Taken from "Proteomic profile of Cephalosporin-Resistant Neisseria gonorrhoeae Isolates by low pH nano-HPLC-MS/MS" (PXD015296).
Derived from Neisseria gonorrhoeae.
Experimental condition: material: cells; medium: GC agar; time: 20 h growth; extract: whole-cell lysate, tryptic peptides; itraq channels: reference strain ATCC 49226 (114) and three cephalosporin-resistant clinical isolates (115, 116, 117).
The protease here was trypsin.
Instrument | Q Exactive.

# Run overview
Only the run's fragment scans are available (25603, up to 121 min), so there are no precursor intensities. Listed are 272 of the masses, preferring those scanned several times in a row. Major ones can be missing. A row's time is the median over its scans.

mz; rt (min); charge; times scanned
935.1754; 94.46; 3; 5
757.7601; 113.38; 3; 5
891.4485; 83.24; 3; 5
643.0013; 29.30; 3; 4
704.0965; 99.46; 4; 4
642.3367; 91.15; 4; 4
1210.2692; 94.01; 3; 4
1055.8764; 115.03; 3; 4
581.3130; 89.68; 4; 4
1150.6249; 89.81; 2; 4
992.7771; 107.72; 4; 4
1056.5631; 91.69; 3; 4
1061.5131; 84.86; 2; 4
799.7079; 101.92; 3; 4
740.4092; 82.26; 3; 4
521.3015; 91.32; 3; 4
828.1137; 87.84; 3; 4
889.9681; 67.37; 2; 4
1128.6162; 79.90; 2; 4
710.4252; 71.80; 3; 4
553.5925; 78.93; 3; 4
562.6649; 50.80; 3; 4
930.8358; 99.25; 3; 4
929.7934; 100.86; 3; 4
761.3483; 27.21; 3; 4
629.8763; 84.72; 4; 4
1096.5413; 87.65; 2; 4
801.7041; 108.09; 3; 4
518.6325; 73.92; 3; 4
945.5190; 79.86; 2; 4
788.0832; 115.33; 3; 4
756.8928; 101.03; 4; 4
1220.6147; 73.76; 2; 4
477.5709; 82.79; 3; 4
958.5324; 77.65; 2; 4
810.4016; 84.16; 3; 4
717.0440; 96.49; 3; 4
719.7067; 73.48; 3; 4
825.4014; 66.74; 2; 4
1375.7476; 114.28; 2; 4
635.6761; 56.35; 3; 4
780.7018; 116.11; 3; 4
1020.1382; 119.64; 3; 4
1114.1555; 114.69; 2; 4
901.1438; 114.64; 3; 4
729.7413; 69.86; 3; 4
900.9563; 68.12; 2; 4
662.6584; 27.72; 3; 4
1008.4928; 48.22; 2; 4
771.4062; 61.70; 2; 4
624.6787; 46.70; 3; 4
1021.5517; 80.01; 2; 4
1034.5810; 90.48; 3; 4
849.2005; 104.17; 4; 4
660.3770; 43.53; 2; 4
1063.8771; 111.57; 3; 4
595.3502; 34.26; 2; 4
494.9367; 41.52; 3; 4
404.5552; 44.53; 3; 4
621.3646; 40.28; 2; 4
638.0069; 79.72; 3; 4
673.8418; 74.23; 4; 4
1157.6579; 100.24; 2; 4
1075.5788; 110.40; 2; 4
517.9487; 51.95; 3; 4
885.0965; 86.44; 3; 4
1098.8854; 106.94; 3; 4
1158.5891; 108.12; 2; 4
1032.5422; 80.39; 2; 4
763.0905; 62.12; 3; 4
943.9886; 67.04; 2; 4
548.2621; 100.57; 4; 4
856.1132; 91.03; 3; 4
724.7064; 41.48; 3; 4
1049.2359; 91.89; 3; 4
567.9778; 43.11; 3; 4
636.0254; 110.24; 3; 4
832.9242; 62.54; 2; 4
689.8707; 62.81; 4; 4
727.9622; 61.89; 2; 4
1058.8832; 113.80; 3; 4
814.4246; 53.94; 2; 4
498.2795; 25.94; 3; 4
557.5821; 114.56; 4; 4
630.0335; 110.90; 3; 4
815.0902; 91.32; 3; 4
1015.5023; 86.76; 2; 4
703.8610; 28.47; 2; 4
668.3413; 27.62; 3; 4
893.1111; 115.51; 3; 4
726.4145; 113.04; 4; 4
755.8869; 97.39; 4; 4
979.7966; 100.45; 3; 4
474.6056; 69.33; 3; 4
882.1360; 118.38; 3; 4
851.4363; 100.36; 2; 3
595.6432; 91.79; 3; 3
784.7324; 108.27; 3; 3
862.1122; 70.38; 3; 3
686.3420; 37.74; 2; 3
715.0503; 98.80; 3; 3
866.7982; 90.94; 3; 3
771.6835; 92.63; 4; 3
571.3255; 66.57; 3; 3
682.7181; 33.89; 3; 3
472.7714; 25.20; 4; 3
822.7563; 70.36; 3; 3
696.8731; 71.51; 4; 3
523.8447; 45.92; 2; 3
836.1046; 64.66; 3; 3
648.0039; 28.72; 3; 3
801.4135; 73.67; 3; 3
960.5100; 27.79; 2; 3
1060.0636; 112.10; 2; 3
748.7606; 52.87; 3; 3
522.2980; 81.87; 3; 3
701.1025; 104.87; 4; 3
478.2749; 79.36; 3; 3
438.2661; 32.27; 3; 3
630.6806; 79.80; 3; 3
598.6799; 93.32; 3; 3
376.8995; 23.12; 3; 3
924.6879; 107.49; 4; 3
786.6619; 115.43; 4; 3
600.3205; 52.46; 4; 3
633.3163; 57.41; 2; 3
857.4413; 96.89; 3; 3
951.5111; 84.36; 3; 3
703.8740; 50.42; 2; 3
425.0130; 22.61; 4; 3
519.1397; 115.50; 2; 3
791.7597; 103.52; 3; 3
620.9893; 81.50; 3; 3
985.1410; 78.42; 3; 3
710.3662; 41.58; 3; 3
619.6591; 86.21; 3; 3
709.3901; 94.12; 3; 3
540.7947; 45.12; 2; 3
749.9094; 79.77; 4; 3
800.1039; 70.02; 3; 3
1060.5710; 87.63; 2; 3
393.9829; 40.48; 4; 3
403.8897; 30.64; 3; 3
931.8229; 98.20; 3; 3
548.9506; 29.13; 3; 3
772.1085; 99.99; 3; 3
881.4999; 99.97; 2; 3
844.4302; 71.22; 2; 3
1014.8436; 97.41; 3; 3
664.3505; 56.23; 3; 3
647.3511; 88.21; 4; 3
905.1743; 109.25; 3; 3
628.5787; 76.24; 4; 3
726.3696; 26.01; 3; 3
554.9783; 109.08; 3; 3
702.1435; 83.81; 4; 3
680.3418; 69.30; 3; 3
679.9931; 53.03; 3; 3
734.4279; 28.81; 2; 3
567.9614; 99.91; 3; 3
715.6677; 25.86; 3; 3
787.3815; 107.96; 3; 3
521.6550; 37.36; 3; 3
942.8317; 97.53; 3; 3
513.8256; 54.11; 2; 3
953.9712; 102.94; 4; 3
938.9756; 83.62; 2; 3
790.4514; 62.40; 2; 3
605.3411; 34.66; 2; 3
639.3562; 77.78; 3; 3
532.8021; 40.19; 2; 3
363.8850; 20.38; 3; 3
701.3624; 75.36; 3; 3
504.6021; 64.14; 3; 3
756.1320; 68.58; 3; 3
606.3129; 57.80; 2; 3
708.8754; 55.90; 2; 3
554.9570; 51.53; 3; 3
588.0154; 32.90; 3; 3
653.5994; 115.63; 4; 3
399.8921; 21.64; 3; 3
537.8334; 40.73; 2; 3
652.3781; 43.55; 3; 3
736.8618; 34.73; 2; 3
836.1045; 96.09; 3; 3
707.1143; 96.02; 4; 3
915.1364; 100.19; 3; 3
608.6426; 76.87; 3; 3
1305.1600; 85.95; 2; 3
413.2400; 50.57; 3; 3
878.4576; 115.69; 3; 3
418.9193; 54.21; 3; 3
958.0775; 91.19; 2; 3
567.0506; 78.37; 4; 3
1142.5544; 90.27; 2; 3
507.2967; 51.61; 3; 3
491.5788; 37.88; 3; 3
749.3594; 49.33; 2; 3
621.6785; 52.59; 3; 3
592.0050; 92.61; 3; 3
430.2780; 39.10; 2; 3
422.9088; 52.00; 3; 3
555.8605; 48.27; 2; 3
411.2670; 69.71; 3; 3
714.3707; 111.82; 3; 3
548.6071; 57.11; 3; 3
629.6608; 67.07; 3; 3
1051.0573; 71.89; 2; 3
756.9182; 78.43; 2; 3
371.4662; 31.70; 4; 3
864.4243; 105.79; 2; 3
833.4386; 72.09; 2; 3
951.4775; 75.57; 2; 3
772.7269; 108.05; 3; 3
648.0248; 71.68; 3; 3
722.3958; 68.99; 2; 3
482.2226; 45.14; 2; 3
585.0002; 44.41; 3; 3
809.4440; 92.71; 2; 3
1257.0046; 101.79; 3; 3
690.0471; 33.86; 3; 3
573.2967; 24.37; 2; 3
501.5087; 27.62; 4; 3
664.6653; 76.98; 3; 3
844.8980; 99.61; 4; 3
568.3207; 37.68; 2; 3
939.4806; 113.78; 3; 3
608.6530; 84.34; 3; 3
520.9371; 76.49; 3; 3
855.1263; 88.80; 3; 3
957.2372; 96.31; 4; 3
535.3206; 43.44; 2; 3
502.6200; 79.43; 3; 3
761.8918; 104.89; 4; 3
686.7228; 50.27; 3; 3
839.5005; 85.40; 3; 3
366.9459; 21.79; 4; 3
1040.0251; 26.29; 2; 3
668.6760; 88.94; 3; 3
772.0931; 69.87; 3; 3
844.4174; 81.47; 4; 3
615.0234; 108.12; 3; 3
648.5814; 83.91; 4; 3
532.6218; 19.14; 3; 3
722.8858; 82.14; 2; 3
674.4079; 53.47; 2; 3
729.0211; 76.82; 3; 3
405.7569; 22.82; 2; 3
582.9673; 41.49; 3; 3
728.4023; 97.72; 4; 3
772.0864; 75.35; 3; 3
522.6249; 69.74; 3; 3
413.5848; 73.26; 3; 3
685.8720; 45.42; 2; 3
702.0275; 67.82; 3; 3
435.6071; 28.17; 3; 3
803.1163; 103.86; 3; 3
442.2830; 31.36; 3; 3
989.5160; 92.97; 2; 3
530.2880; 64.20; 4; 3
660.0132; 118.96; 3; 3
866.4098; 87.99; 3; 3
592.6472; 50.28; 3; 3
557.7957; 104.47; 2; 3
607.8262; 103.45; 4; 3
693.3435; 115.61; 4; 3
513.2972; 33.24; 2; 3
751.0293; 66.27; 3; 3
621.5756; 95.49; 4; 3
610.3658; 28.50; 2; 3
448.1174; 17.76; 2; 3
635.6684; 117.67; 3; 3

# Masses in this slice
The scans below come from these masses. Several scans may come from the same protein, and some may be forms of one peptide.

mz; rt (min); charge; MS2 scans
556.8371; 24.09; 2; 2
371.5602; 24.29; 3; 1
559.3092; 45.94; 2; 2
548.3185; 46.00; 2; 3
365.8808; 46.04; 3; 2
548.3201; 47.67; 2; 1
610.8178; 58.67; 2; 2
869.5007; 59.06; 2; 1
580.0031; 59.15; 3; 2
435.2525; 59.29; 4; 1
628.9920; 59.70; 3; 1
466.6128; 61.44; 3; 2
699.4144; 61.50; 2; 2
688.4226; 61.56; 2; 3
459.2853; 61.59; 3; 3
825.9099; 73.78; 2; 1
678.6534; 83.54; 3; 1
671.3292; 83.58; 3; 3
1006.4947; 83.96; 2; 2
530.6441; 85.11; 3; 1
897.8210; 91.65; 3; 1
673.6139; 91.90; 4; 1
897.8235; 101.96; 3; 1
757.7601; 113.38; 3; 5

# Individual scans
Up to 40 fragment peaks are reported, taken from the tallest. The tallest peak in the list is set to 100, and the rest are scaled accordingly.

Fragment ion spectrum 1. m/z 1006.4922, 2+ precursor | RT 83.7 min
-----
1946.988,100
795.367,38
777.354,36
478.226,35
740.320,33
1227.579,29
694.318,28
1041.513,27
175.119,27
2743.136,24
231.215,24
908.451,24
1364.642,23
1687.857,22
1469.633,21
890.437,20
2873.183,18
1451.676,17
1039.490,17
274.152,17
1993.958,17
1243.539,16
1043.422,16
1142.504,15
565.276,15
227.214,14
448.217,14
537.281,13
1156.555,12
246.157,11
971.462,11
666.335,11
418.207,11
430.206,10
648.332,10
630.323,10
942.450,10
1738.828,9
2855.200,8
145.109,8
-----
Rank 1: [iTRAQ4plex]-ESSLSHADVFEC[Carbamidomethyl]LFAR
Estimated probability: 90%
Matched peaks: 1227.579: y10; 1041.513: y8; 175.119: y1; 1364.642: y11; 1451.676: y12; 274.152: b1; 448.217: b3; 1156.555: y9; 246.157: y2; 971.462: b8; 666.335: y5; 430.206: b3-18; 648.332: b5; 630.323: b5-18; 942.450: y7; 1738.828: y15; 145.109: intact tag

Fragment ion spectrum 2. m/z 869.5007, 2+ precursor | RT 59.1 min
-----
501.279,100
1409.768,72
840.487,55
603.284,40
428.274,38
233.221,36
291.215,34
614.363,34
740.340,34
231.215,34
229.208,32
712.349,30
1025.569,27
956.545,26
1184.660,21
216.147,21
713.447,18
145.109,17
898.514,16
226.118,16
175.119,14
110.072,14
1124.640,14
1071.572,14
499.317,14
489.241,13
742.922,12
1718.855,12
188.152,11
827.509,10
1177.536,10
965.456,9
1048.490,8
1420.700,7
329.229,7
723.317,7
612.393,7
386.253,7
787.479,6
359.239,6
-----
Rank 1: [iTRAQ4plex]-AIGDIVGQPMLAHK[iTRAQ4plex]
Estimated probability: 99%
Matched peaks: 501.279: b4; 1409.768: y12; 840.487: y6; 428.274: y2; 291.215: y1; 614.363: b5; 1025.569: y8; 216.147: b1; 145.109: intact tag; 898.514: b8; 226.118: internal-QP; 110.072: H immonium; 1124.640: y9; 188.152: a1; 329.229: b2; 612.393: y4; 386.253: b3

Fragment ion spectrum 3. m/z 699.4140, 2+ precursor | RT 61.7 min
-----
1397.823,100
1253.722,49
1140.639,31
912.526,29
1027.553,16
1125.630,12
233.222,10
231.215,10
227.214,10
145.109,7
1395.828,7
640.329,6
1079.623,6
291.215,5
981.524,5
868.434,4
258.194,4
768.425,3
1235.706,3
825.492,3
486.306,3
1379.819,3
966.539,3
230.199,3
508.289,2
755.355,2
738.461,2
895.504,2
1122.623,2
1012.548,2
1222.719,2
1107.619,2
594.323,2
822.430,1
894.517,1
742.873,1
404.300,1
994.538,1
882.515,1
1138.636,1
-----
Rank 1: no reliable match

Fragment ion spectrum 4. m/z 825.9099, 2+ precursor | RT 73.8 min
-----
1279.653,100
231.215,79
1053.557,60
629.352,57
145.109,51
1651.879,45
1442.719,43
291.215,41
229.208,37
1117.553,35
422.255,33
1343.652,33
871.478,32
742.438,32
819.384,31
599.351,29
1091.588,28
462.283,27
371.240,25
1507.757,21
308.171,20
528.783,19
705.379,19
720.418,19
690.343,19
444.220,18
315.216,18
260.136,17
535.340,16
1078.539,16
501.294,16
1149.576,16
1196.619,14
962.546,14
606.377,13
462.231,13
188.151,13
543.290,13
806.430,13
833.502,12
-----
Rank 1: [iTRAQ4plex]-YPEPELDIDM[Oxidation]LR
Estimated probability: 60%
Alternative assignments: none of these (confidence 40%)
Matched peaks: 1279.653: y11-64; 1053.557: y9-64; 145.109: intact tag; 1117.553: y9; 1343.652: y11; 599.351: y5-64; 371.240: y3-64; 308.171: b1
Likely co-fragmented peptide: [iTRAQ4plex]-DTTVEEINALMK[iTRAQ4plex] (2+, m/z 826.45): 291.215: y1; 422.255: y2; 462.231: b3; 535.340: y3; 606.377: y4; 690.343: b5; 720.418: y5; 819.384: b6; 833.502: y6; 962.546: y7; 1091.588: y8

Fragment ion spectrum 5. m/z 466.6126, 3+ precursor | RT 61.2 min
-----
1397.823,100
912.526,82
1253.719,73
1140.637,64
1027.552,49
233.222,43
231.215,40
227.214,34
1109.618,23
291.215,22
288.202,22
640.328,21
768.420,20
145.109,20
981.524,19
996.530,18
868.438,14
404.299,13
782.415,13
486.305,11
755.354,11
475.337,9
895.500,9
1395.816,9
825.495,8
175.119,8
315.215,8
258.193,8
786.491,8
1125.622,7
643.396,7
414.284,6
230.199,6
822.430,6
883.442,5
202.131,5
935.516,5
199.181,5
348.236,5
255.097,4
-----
Rank 1: unknown

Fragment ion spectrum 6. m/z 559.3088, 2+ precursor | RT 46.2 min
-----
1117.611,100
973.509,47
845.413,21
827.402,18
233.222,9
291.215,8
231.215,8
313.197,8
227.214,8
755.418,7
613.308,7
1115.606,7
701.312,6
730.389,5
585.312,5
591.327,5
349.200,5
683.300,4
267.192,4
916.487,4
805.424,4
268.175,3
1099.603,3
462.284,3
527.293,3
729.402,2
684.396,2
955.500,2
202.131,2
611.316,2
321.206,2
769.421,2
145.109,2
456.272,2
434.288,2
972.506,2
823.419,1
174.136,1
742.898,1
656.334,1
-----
Rank 1: [iTRAQ4plex]-GFIEVDK[iTRAQ4plex] plus a sodium ion in place of a proton (+21.982 Da), site not determined
Estimated probability: 90%
Matched peaks: 1117.611: precursor; 827.402: b6; 291.215: y1; 591.327: b4; 349.200: b2; 916.487: y6; 462.284: b3; 527.293: y3; 202.131: b1; 321.206: a2; 769.421: y5; 145.109: intact tag; 434.288: a3; 174.136: a1; 656.334: y4

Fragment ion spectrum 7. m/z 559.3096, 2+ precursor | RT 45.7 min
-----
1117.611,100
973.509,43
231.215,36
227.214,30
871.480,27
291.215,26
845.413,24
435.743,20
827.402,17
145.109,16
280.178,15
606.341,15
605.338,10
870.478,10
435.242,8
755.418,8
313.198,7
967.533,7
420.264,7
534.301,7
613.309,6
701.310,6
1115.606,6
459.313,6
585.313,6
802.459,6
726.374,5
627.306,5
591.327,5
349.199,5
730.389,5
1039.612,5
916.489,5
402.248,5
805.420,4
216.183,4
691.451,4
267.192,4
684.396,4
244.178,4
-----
Rank 1: [iTRAQ4plex]-GFIEVDK[iTRAQ4plex], carrying a sodium ion in place of a proton (+21.982 Da) at an undetermined site
Estimated probability: 40%
Alternative assignments: [iTRAQ4plex]-AEPAGQEK[iTRAQ4plex] (confidence 5%); none of these (confidence 55%)
Different peptides fit this precursor.
Matched peaks for the first candidate: 1117.611: precursor; 291.215: y1; 827.402: b6; 145.109: intact tag; 591.327: b4; 349.199: b2; 916.489: y6

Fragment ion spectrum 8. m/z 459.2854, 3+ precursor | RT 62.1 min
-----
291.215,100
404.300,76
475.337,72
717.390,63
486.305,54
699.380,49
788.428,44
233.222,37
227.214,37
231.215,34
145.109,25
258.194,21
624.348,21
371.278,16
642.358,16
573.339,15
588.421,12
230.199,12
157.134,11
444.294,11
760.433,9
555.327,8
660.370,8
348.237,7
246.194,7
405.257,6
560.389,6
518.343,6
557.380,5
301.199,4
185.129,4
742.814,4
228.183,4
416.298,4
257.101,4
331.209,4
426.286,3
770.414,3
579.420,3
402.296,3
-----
Rank 1: [iTRAQ4plex]-IIDSSGALALK[iTRAQ4plex]
Estimated probability: 99%
Matched peaks: 291.215: y1; 404.300: y2; 475.337: y3; 717.390: b6; 486.305: b3; 699.380: b6-18; 788.428: b7; 145.109: intact tag; 258.194: b1; 371.278: b2; 642.358: b5-18; 573.339: b4; 588.421: y4; 230.199: a1; 157.134: internal-AL-28; 760.433: a7; 555.327: b4-18; 660.370: b5; 185.129: internal-AL; 770.414: b7-18

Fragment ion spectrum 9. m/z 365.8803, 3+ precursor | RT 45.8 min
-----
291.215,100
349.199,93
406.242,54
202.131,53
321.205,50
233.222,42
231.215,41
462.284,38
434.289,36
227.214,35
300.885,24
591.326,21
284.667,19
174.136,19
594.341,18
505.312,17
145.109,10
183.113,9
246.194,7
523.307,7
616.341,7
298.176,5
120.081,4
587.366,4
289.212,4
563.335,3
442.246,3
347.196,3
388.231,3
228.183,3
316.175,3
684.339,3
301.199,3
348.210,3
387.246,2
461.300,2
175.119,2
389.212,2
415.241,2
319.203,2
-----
Relative to scan 6, the neutral mass is about 21.98 Da lighter. Recurring here: that scan's b1, b2, b3, b4 and y1. Shifted by that mass: scan 6's y3 to 505.312.
Rank 1: [iTRAQ4plex]-GFIEVDK[iTRAQ4plex]
Estimated probability: 99%
Matched peaks: 291.215: y1; 349.199: b2; 406.242: y2; 202.131: b1; 321.205: a2; 462.284: b3; 434.289: a3; 591.326: b4; 174.136: a1; 505.312: y3; 145.109: intact tag; 616.341: y4-18; 120.081: F immonium; 563.335: a4; 388.231: y2-18; 389.212: y2-17

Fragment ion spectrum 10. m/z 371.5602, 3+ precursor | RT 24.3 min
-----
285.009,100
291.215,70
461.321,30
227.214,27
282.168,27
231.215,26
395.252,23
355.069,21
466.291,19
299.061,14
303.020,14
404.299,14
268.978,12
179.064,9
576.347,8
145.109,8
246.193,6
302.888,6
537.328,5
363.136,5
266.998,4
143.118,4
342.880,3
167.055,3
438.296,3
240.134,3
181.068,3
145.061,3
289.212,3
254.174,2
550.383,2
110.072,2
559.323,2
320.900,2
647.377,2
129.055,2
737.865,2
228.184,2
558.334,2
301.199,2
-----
Rank 1: [iTRAQ4plex]-HLAAN[Deamidated]GIK[iTRAQ4plex]
Estimated probability: 99%
Matched peaks: 291.215: y1; 461.321: y3; 282.168: b1; 395.252: b2; 466.291: b3; 404.299: y2; 576.347: y4; 145.109: intact tag; 537.328: b4; 438.296: a3; 254.174: a1; 110.072: H immonium; 559.323: y4-17; 558.334: y4-18

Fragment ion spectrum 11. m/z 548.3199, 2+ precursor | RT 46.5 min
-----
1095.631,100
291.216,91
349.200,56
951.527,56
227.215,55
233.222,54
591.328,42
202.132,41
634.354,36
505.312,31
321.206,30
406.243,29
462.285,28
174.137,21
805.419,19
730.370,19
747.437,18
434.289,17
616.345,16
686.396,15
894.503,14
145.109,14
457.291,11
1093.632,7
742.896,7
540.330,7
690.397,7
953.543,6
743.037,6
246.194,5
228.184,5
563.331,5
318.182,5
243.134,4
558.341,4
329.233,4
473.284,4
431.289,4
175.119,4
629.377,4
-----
Same neutral mass as scan 9, at another charge. Shared peaks include scan 9's b1, b2, b3, b4, y1, y2 and y3.
Rank 1: [iTRAQ4plex]-GFIEVDK[iTRAQ4plex]
Estimated probability: 99%
Matched peaks: 1095.631: precursor; 291.216: y1; 349.200: b2; 591.328: b4; 202.132: b1; 634.354: y4; 505.312: y3; 321.206: a2; 406.243: y2; 462.285: b3; 174.137: a1; 805.419: b6; 747.437: y5; 434.289: a3; 616.345: y4-18; 894.503: y6; 145.109: intact tag; 690.397: b5; 563.331: a4; 243.134: internal-IE

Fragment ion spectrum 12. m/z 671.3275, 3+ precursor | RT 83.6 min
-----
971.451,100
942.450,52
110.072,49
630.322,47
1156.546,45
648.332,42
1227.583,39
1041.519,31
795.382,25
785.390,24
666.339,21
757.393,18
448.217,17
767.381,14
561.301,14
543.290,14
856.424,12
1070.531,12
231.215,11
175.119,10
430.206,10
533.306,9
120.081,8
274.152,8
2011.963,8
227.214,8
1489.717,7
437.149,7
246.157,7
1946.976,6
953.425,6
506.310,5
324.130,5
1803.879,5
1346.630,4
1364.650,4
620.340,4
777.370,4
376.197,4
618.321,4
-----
Same neutral mass as scan 1, in a different charge state and at about the same time. The peaks in common include that scan's y1, y2, y5, y7, y8, y9, y10 and y11.
Rank 1: [iTRAQ4plex]-ESSLSHADVFEC[Carbamidomethyl]LFAR
Estimated probability: 99%
Matched peaks: 971.451: b8; 942.450: y7; 110.072: H immonium; 630.322: b5-18; 1156.546: y9; 648.332: b5; 1227.583: y10; 1041.519: y8; 795.382: y6; 785.390: b6; 666.339: y5; 757.393: a6; 448.217: b3; 767.381: b6-18; 561.301: b4; 543.290: b4-18; 856.424: b7; 1070.531: b9; 175.119: y1; 430.206: b3-18; 533.306: a4; 120.081: F immonium; 274.152: b1; 2011.963: precursor; 437.149: internal-FEC[Carbamidomethyl]; 246.157: y2; 506.310: y4; 324.130: internal-HAD; 1346.630: b11; 1364.650: y11; 620.340: a5; 777.370: y6-18; 376.197: y3-17

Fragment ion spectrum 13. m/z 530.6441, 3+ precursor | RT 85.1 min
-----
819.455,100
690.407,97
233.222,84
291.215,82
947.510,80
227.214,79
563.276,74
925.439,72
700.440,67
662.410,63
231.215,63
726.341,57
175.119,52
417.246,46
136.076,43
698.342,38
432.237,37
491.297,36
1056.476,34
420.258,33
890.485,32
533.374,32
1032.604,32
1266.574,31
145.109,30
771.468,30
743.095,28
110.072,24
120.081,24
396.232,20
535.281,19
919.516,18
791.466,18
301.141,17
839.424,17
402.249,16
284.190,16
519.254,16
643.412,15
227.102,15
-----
Rank 1: [iTRAQ4plex]-RLFEEAGLLLER
Estimated probability: 99%
Matched peaks: 819.455: b5; 690.407: b4; 947.510: b7; 700.440: y6; 662.410: a4; 175.119: y1; 417.246: y3; 890.485: b6; 533.374: a3; 145.109: intact tag; 771.468: y7; 120.081: F immonium; 919.516: a7; 643.412: y5

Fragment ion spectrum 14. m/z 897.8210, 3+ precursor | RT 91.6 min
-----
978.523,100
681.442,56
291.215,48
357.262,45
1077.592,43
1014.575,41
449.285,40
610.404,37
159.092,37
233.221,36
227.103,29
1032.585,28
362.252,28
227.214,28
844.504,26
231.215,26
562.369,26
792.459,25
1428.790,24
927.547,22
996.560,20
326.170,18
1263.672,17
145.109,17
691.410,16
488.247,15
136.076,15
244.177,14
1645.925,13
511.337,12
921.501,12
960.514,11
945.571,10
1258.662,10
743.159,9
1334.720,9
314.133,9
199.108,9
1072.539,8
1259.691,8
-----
Rank 1: [iTRAQ4plex]-VIPGVAYTSPEVAWVGETELSAK[iTRAQ4plex]
Estimated probability: 99%
Matched peaks: 978.523: y8; 681.442: b6; 291.215: y1; 357.262: b2; 1077.592: y9; 1014.575: b9-18; 449.285: y3; 610.404: b5; 159.092: W immonium; 227.103: internal-PE; 1032.585: b9; 362.252: y2; 844.504: b7; 562.369: y4; 792.459: y6; 1428.790: b13; 927.547: b8-18; 326.170: internal-PEV; 1263.672: y10; 145.109: intact tag; 691.410: y5; 488.247: internal-PGVAY; 136.076: Y immonium; 244.177: b1; 511.337: b4; 921.501: y7; 960.514: y8-18; 314.133: internal-SPE; 199.108: internal-PE-28

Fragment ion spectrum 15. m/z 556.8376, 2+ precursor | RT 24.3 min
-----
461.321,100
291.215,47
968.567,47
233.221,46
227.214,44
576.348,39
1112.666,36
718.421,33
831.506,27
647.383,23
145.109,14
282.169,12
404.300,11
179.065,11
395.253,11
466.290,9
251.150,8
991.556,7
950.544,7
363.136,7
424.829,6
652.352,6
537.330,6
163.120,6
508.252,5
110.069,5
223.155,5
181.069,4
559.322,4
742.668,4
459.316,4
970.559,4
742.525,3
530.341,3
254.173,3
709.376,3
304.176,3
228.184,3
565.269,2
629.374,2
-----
The same neutral mass as scan 10, at another charge and at about the same time. Recurring here: scan 10's b1, b2, b3, b4, y1, y2, y3 and y4.
Rank 1: [iTRAQ4plex]-HLAAN[Deamidated]GIK[iTRAQ4plex]
Estimated probability: 99%
Matched peaks: 461.321: y3; 291.215: y1; 576.348: y4; 1112.666: precursor; 718.421: y6; 831.506: y7; 647.383: y5; 145.109: intact tag; 282.169: b1; 404.300: y2; 395.253: b2; 466.290: b3; 652.352: b5; 537.330: b4; 559.322: y4-17; 254.173: a1; 709.376: b6

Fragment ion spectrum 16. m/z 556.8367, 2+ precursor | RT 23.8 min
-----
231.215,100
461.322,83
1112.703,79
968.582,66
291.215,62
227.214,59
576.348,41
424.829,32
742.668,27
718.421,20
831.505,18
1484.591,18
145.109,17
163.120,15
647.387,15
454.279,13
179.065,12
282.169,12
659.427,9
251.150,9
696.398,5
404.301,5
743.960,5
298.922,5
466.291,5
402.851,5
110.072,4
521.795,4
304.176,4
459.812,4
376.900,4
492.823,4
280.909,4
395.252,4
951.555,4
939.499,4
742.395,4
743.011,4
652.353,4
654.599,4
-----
The same neutral mass as scan 10, in a different charge state and at about the same time. Recurring here: scan 10's b1, b2, b3, y1, y2, y3 and y4.
Rank 1: [iTRAQ4plex]-HLAAN[Deamidated]GIK[iTRAQ4plex]
Estimated probability: 99%
Matched peaks: 461.322: y3; 291.215: y1; 576.348: y4; 718.421: y6; 831.505: y7; 145.109: intact tag; 647.387: y5; 282.169: b1; 404.301: y2; 466.291: b3; 110.072: H immonium; 395.252: b2; 652.353: b5

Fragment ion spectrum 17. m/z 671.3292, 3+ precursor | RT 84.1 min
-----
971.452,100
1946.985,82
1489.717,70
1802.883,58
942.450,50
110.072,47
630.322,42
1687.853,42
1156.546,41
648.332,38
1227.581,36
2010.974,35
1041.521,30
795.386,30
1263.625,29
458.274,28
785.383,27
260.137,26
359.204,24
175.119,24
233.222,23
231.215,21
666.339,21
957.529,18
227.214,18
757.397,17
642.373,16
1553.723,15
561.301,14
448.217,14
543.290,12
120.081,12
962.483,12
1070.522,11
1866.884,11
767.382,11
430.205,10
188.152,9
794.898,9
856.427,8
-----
The same neutral mass as scan 1, at another charge and at about the same time. Recurring here: that scan's b5, b8, y1, y5, y7, y8, y9 and y10.
Rank 1: [iTRAQ4plex]-ESSLSHADVFEC[Carbamidomethyl]LFAR
Estimated probability: 99%
Matched peaks: 971.452: b8; 942.450: y7; 110.072: H immonium; 630.322: b5-18; 1156.546: y9; 648.332: b5; 1227.581: y10; 1041.521: y8; 795.386: y6; 785.383: b6; 175.119: y1; 666.339: y5; 757.397: a6; 561.301: b4; 448.217: b3; 543.290: b4-18; 120.081: F immonium; 1070.522: b9; 767.382: b6-18; 430.205: b3-18; 856.427: b7

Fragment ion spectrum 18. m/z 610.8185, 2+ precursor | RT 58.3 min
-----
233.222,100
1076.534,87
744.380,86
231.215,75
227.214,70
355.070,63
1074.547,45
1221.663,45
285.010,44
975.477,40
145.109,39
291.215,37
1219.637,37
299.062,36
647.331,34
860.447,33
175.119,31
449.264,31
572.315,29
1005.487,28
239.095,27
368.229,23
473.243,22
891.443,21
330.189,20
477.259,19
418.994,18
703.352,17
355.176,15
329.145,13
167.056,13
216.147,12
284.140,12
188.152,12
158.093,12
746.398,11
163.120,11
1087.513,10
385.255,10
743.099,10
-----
Rank 1: [iTRAQ4plex]-ANFPWAASGR
Estimated probability: 99%
Matched peaks: 744.380: y7; 145.109: intact tag; 647.331: y6; 175.119: y1; 449.264: a3; 1005.487: y9; 891.443: y8; 330.189: b2; 477.259: b3; 355.176: internal-PWA; 216.147: b1; 188.152: a1; 158.093: y1-17

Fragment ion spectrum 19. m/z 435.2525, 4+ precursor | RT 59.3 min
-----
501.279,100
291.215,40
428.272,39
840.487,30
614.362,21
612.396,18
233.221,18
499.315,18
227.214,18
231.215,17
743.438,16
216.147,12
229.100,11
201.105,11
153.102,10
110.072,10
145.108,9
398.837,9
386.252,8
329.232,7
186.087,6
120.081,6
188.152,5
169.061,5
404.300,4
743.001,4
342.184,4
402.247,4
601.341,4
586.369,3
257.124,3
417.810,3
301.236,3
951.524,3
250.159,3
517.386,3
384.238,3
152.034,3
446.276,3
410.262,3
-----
Same neutral mass as scan 2, in a different charge state and at about the same time. The peaks in common include that scan's b2, b3, b4, b5, y1, y2, y4 and y6.
Rank 1: [iTRAQ4plex]-AIGDIVGQPMLAHK[iTRAQ4plex]
Estimated probability: 99%
Matched peaks: 501.279: b4; 291.215: y1; 428.272: y2; 840.487: y6; 614.362: b5; 612.396: y4; 499.315: y3; 743.438: y5; 216.147: b1; 229.100: internal-PM; 201.105: internal-PM-28; 110.072: H immonium; 145.108: intact tag; 386.252: b3; 329.232: b2; 186.087: internal-GQ; 188.152: a1; 342.184: internal-PML; 586.369: a5; 301.236: a2; 951.524: y7-17; 250.159: y3^2+; 410.262: y2-18

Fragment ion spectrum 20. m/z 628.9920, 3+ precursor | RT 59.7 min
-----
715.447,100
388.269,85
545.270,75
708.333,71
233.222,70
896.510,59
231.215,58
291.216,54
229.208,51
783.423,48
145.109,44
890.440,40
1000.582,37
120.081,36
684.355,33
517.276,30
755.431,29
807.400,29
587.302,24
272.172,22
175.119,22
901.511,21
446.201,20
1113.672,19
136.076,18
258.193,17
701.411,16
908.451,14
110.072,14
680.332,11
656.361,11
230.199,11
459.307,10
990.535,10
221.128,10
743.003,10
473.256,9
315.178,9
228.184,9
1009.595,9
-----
Rank 1: [iTRAQ4plex]-EDGVYVTFEGANAPK[iTRAQ4plex]
Estimated probability: 99%
Matched peaks: 388.269: y2; 545.270: b4; 708.333: b5; 291.216: y1; 145.109: intact tag; 890.440: b7-18; 120.081: F immonium; 517.276: a4; 807.400: b6; 446.201: b3; 136.076: Y immonium; 701.411: y6; 908.451: b7; 459.307: y3

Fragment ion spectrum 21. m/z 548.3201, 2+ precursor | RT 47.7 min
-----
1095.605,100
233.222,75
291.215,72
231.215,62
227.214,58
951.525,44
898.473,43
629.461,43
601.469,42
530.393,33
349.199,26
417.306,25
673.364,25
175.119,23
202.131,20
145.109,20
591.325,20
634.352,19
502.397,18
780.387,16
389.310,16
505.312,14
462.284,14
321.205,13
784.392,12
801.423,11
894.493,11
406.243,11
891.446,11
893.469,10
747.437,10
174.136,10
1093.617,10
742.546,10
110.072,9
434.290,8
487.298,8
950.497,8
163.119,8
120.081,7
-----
The same precursor as scan 11. Shared peaks include scan 11's b2, b3, b4, y1, y2, y3, y4 and y5.
Rank 1: [iTRAQ4plex]-GFIEVDK[iTRAQ4plex]
Estimated probability: 99%
Matched peaks: 291.215: y1; 349.199: b2; 202.131: b1; 145.109: intact tag; 591.325: b4; 634.352: y4; 505.312: y3; 462.284: b3; 321.205: a2; 406.243: y2; 747.437: y5; 174.136: a1; 434.290: a3; 487.298: y3-18; 120.081: F immonium
Likely co-fragmented peptide: [iTRAQ4plex]-K[iTRAQ4plex]LVLPQGENVVR (3+, m/z 547.34): 175.119: y1; 530.393: b2; 629.461: b3; 673.364: y6; 742.546: b4; 801.423: y7; 898.473: y8

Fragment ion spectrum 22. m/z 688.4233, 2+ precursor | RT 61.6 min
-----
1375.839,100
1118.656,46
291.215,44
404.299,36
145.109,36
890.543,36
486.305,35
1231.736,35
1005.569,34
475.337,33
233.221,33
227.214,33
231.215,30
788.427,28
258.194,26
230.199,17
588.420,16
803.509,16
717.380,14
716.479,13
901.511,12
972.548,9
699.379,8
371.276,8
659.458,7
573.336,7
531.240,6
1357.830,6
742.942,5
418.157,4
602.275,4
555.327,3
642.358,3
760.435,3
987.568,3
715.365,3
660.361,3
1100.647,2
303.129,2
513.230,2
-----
Same neutral mass as scan 8, at another charge. Recurring here: that scan's b2, b3, b4, b7, y1, y2, y3 and y4.
Rank 1: [iTRAQ4plex]-IIDSSGALALK[iTRAQ4plex]
Estimated probability: 99%
Matched peaks: 1375.839: precursor; 1118.656: y10; 291.215: y1; 404.299: y2; 145.109: intact tag; 890.543: y8; 486.305: b3; 1005.569: y9; 475.337: y3; 788.427: b7; 258.194: b1; 230.199: a1; 588.420: y4; 803.509: y7; 716.479: y6; 901.511: b8; 972.548: b9; 699.379: b6-18; 371.276: b2; 659.458: y5; 573.336: b4; 555.327: b4-18; 642.358: b5-18; 760.435: a7; 987.568: y9-18; 1100.647: y10-18; 303.129: internal-SSGA

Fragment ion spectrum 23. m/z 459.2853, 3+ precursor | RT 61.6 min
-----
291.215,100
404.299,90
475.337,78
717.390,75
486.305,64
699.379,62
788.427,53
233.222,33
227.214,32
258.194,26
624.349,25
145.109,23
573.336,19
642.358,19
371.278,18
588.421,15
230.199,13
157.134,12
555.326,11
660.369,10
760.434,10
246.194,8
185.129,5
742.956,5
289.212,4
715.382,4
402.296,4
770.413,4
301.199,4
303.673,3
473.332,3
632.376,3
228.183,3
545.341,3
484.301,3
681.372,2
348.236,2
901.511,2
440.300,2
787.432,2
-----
The same precursor as scan 8. Recurring here: scan 8's b4, b5, b6, b7, y1, y2, y3 and y4.
Rank 1: [iTRAQ4plex]-IIDSSGALALK[iTRAQ4plex]
Estimated probability: 99%
Matched peaks: 291.215: y1; 404.299: y2; 475.337: y3; 717.390: b6; 486.305: b3; 699.379: b6-18; 788.427: b7; 258.194: b1; 145.109: intact tag; 573.336: b4; 642.358: b5-18; 371.278: b2; 588.421: y4; 230.199: a1; 157.134: internal-AL-28; 555.326: b4-18; 660.369: b5; 760.434: a7; 185.129: internal-AL; 770.413: b7-18; 632.376: a5; 545.341: a4; 901.511: b8

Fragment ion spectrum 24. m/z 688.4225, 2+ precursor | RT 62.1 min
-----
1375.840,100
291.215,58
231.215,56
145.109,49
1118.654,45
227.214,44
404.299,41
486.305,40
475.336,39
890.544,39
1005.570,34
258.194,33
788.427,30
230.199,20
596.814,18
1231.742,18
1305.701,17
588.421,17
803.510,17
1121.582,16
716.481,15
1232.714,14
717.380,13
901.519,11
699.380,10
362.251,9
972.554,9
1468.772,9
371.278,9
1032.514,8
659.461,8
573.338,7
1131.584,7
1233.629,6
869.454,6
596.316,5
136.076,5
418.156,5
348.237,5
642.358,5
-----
The same precursor as scan 22. The peaks in common include scan 22's y3, y4, y5, y6, y7, y8, y9 and y10.
Rank 1: [iTRAQ4plex]-IIDSSGALALK[iTRAQ4plex]
Estimated probability: 99%
Matched peaks: 1375.840: precursor; 291.215: y1; 145.109: intact tag; 1118.654: y10; 404.299: y2; 486.305: b3; 475.336: y3; 890.544: y8; 1005.570: y9; 258.194: b1; 788.427: b7; 230.199: a1; 588.421: y4; 803.510: y7; 716.481: y6; 901.519: b8; 699.380: b6-18; 972.554: b9; 371.278: b2; 659.461: y5; 573.338: b4; 642.358: b5-18

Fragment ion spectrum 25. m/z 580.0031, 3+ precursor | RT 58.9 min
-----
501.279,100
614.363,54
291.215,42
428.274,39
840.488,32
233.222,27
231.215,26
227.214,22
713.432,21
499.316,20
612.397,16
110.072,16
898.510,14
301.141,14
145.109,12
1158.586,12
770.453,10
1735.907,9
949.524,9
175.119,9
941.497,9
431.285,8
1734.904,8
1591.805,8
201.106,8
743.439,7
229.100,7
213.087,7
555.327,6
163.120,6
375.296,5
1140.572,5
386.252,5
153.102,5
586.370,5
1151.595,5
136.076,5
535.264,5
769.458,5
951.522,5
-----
Same neutral mass as scan 2, in a different charge state and at about the same time. Recurring here: scan 2's b3, b4, b5, b8, y1, y2, y4 and y6.
Rank 1: [iTRAQ4plex]-AIGDIVGQPMLAHK[iTRAQ4plex]
Estimated probability: 99%
Matched peaks: 501.279: b4; 614.363: b5; 291.215: y1; 428.274: y2; 840.488: y6; 713.432: b6; 499.316: y3; 612.397: y4; 110.072: H immonium; 898.510: b8; 145.109: intact tag; 770.453: b7; 201.106: internal-PM-28; 743.439: y5; 229.100: internal-PM; 386.252: b3; 586.370: a5; 951.522: y7-17

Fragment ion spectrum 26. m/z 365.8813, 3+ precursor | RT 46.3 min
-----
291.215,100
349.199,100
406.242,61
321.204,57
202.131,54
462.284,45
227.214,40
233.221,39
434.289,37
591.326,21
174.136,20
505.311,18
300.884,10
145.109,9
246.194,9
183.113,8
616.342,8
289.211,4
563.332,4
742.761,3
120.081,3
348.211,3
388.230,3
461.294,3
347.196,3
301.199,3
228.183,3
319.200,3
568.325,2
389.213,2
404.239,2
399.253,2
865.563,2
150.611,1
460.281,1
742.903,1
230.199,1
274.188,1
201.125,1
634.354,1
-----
Same precursor as scan 9. Recurring here: that scan's b1, b2, b3, b4, y1, y2 and y3.
Rank 1: [iTRAQ4plex]-GFIEVDK[iTRAQ4plex]
Estimated probability: 99%
Matched peaks: 291.215: y1; 349.199: b2; 406.242: y2; 321.204: a2; 202.131: b1; 462.284: b3; 434.289: a3; 591.326: b4; 174.136: a1; 505.311: y3; 145.109: intact tag; 616.342: y4-18; 563.332: a4; 120.081: F immonium; 388.230: y2-18; 389.213: y2-17; 274.188: y1-17; 634.354: y4

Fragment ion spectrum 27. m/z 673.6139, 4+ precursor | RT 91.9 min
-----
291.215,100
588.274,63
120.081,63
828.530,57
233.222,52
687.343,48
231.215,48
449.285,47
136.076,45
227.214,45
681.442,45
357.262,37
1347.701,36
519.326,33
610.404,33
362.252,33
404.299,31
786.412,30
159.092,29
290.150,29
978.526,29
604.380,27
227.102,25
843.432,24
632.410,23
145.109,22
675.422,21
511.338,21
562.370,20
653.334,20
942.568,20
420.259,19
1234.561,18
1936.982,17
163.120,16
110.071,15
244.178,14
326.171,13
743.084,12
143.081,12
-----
The same neutral mass as scan 14, at another charge and at about the same time. Shared peaks include that scan's b4, b5, b6, y1, y2, y3, y4 and y8.
Rank 1: [iTRAQ4plex]-VIPGVAYTSPEVAWVGETELSAK[iTRAQ4plex]
Estimated probability: 90%
Matched peaks: 291.215: y1; 449.285: y3; 136.076: Y immonium; 681.442: b6; 357.262: b2; 610.404: b5; 362.252: y2; 159.092: W immonium; 978.526: y8; 145.109: intact tag; 511.338: b4; 562.370: y4; 244.178: b1; 326.171: internal-PEV

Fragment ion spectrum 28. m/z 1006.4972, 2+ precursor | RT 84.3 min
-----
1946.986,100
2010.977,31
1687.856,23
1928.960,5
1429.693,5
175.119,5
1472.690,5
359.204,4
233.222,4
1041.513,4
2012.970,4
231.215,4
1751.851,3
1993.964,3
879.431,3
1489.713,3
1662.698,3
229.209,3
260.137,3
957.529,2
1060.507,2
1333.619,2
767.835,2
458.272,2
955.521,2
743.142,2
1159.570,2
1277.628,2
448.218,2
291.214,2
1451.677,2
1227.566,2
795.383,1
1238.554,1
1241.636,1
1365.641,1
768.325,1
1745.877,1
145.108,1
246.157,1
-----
The same precursor as scan 1. The peaks in common include scan 1's b3, y1, y2, y8 and y12.
Rank 1: [iTRAQ4plex]-ESSLSHADVFEC[Carbamidomethyl]LFAR
Estimated probability: 85%
Alternative assignments: none of these (confidence 15%)
Matched peaks: 175.119: y1; 1041.513: y8; 448.218: b3; 1451.677: y12; 795.383: y6; 145.108: intact tag; 246.157: y2

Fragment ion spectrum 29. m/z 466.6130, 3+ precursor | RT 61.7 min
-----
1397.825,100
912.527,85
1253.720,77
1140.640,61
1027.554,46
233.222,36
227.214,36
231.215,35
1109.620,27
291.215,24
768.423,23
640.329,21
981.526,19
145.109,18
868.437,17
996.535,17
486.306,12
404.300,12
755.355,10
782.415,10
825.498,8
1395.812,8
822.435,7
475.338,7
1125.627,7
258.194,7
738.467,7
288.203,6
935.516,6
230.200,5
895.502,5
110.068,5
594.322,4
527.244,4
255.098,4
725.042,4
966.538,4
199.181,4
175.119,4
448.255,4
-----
Rank 1: none found

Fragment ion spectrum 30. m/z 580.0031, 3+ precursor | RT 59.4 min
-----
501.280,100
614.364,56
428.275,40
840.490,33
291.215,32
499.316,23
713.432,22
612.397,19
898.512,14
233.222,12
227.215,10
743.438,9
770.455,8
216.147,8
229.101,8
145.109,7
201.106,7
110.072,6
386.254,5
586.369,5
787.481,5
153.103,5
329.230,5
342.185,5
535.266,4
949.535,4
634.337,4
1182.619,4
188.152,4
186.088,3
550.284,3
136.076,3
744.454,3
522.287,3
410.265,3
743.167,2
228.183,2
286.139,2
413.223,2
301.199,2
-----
The same precursor as scan 25. Recurring here: that scan's b7, b8, y1, y2, y3, y4, y5 and y6.
Rank 1: [iTRAQ4plex]-AIGDIVGQPMLAHK[iTRAQ4plex]
Estimated probability: 99%
Matched peaks: 501.280: b4; 614.364: b5; 428.275: y2; 840.490: y6; 291.215: y1; 499.316: y3; 713.432: b6; 612.397: y4; 898.512: b8; 743.438: y5; 770.455: b7; 216.147: b1; 229.101: internal-PM; 145.109: intact tag; 201.106: internal-PM-28; 110.072: H immonium; 386.254: b3; 586.369: a5; 329.230: b2; 342.185: internal-PML; 188.152: a1; 186.088: internal-GQ; 550.284: internal-PMLAH; 410.265: y2-18; 286.139: internal-IGD; 413.223: internal-PMLA

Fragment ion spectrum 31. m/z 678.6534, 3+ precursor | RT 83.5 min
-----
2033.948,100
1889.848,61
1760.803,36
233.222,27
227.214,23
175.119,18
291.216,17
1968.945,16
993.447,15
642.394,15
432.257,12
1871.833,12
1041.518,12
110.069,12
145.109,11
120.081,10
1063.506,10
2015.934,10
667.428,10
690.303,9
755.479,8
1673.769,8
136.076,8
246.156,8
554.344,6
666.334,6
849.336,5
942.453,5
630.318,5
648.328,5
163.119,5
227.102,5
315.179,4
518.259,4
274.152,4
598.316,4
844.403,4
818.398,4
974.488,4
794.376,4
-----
Compared with scan 28, the neutral mass is about 21.96 Da heavier. Shared peaks include that scan's y1, y2 and y8.
Rank 1: [iTRAQ4plex]-ESSLSHADVFEC[Carbamidomethyl]LFAR with a sodium ion in place of a proton (+21.982 Da); the site is not settled
Estimated probability: 90%
Matched peaks: 2033.948: precursor; 1760.803: y15; 175.119: y1; 1041.518: y8; 145.109: intact tag; 120.081: F immonium; 1673.769: y14; 246.156: y2; 666.334: y5; 942.453: y7; 630.318: b5-18; 648.328: b5; 274.152: b1

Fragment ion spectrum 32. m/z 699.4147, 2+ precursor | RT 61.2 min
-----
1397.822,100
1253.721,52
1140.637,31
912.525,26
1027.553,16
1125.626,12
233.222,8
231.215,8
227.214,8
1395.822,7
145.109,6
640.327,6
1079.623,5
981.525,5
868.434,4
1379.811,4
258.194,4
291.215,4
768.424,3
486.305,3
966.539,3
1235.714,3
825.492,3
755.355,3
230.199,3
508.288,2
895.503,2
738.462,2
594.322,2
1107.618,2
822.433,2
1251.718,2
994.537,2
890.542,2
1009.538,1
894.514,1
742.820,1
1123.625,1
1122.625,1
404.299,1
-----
Rank 1: none found

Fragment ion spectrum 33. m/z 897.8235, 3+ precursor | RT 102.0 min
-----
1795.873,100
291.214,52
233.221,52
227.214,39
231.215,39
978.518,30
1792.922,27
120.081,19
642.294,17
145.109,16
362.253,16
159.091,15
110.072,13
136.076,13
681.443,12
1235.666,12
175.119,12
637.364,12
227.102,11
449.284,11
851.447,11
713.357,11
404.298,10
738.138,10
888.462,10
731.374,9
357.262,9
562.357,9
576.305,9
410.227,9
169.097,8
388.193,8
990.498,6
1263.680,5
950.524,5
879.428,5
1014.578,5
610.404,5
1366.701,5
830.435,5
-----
The same precursor as scan 14, but 10 min later. Recurring here: that scan's b5, b6, y1, y2, y3, y4, y8 and y10.
Rank 1: [iTRAQ4plex]-VIPGVAYTSPEVAWVGETELSAK[iTRAQ4plex]
Estimated probability: 90%
Matched peaks: 291.214: y1; 978.518: y8; 145.109: intact tag; 362.253: y2; 159.091: W immonium; 136.076: Y immonium; 681.443: b6; 449.284: y3; 357.262: b2; 562.357: y4; 1263.680: y10; 1014.578: b9-18; 610.404: b5; 830.435: y14^2+

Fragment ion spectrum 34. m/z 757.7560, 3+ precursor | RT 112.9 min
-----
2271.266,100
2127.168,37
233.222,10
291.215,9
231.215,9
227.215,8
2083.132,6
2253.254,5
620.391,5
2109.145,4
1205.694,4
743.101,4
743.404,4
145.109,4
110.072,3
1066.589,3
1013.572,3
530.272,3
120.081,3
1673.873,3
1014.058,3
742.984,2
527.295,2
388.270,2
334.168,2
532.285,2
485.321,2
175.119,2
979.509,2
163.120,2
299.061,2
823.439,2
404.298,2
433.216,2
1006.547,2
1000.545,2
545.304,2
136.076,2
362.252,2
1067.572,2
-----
Rank 1: no reliable match

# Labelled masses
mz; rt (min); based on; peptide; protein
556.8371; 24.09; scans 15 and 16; [iTRAQ4plex]-HLAAN[Deamidated]GIK[iTRAQ4plex]; lpdA
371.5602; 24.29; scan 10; [iTRAQ4plex]-HLAAN[Deamidated]GIK[iTRAQ4plex]; lpdA
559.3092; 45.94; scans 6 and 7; [iTRAQ4plex]-GFIEVDK[iTRAQ4plex] and a sodium ion in place of a proton (+21.982 Da), position not fixed by the fragments; lpdA
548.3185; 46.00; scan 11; [iTRAQ4plex]-GFIEVDK[iTRAQ4plex]; lpdA
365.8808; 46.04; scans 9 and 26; [iTRAQ4plex]-GFIEVDK[iTRAQ4plex]; lpdA
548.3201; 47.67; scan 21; [iTRAQ4plex]-GFIEVDK[iTRAQ4plex]; lpdA
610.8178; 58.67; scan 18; [iTRAQ4plex]-ANFPWAASGR; lpdA
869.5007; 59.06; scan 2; [iTRAQ4plex]-AIGDIVGQPMLAHK[iTRAQ4plex]; lpdA
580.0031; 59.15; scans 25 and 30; [iTRAQ4plex]-AIGDIVGQPMLAHK[iTRAQ4plex]; lpdA
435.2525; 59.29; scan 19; [iTRAQ4plex]-AIGDIVGQPMLAHK[iTRAQ4plex]; lpdA
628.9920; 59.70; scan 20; [iTRAQ4plex]-EDGVYVTFEGANAPK[iTRAQ4plex]; lpdA
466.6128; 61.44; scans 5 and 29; not assigned; -
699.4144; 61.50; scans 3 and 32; not assigned; -
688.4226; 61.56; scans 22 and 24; [iTRAQ4plex]-IIDSSGALALK[iTRAQ4plex]; lpdA
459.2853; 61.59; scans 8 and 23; [iTRAQ4plex]-IIDSSGALALK[iTRAQ4plex]; lpdA
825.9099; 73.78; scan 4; [iTRAQ4plex]-YPEPELDIDM[Oxidation]LR (uncertain); lpdA, if the peptide is right
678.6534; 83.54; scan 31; [iTRAQ4plex]-ESSLSHADVFEC[Carbamidomethyl]LFAR plus a sodium ion in place of a proton (+21.982 Da), site not determined; ptsN
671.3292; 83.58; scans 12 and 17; [iTRAQ4plex]-ESSLSHADVFEC[Carbamidomethyl]LFAR; ptsN
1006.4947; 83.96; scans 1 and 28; [iTRAQ4plex]-ESSLSHADVFEC[Carbamidomethyl]LFAR; ptsN
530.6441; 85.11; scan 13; [iTRAQ4plex]-RLFEEAGLLLER; ptsN
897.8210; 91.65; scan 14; [iTRAQ4plex]-VIPGVAYTSPEVAWVGETELSAK[iTRAQ4plex]; lpdA
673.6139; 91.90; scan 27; [iTRAQ4plex]-VIPGVAYTSPEVAWVGETELSAK[iTRAQ4plex]; lpdA
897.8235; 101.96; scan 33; [iTRAQ4plex]-VIPGVAYTSPEVAWVGETELSAK[iTRAQ4plex]; lpdA
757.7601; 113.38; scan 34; not assigned; -

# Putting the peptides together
- Scans 1, 12, 13, 17, 28 and 31: 2 peptides of Nitrogen regulatory protein (ptsN, A0A1D3E547). These scans cover residues 24-51 of its 149 residues.
- Scans 2, 6, 8, 9, 10, 11, 14, 15, 16, 18, 19, 20, 21, 22, 23, 24, 25, 26, 27, 30 and 33: 7 peptides of Dihydrolipoyl dehydrogenase (lpdA, A0AB74EBJ2). These scans cover residues 179-186, 283-293, 367-381, 415-421, 432-445, 468-490 and 499-508 of its 594 residues. Scans 4 and 7 may belong here too.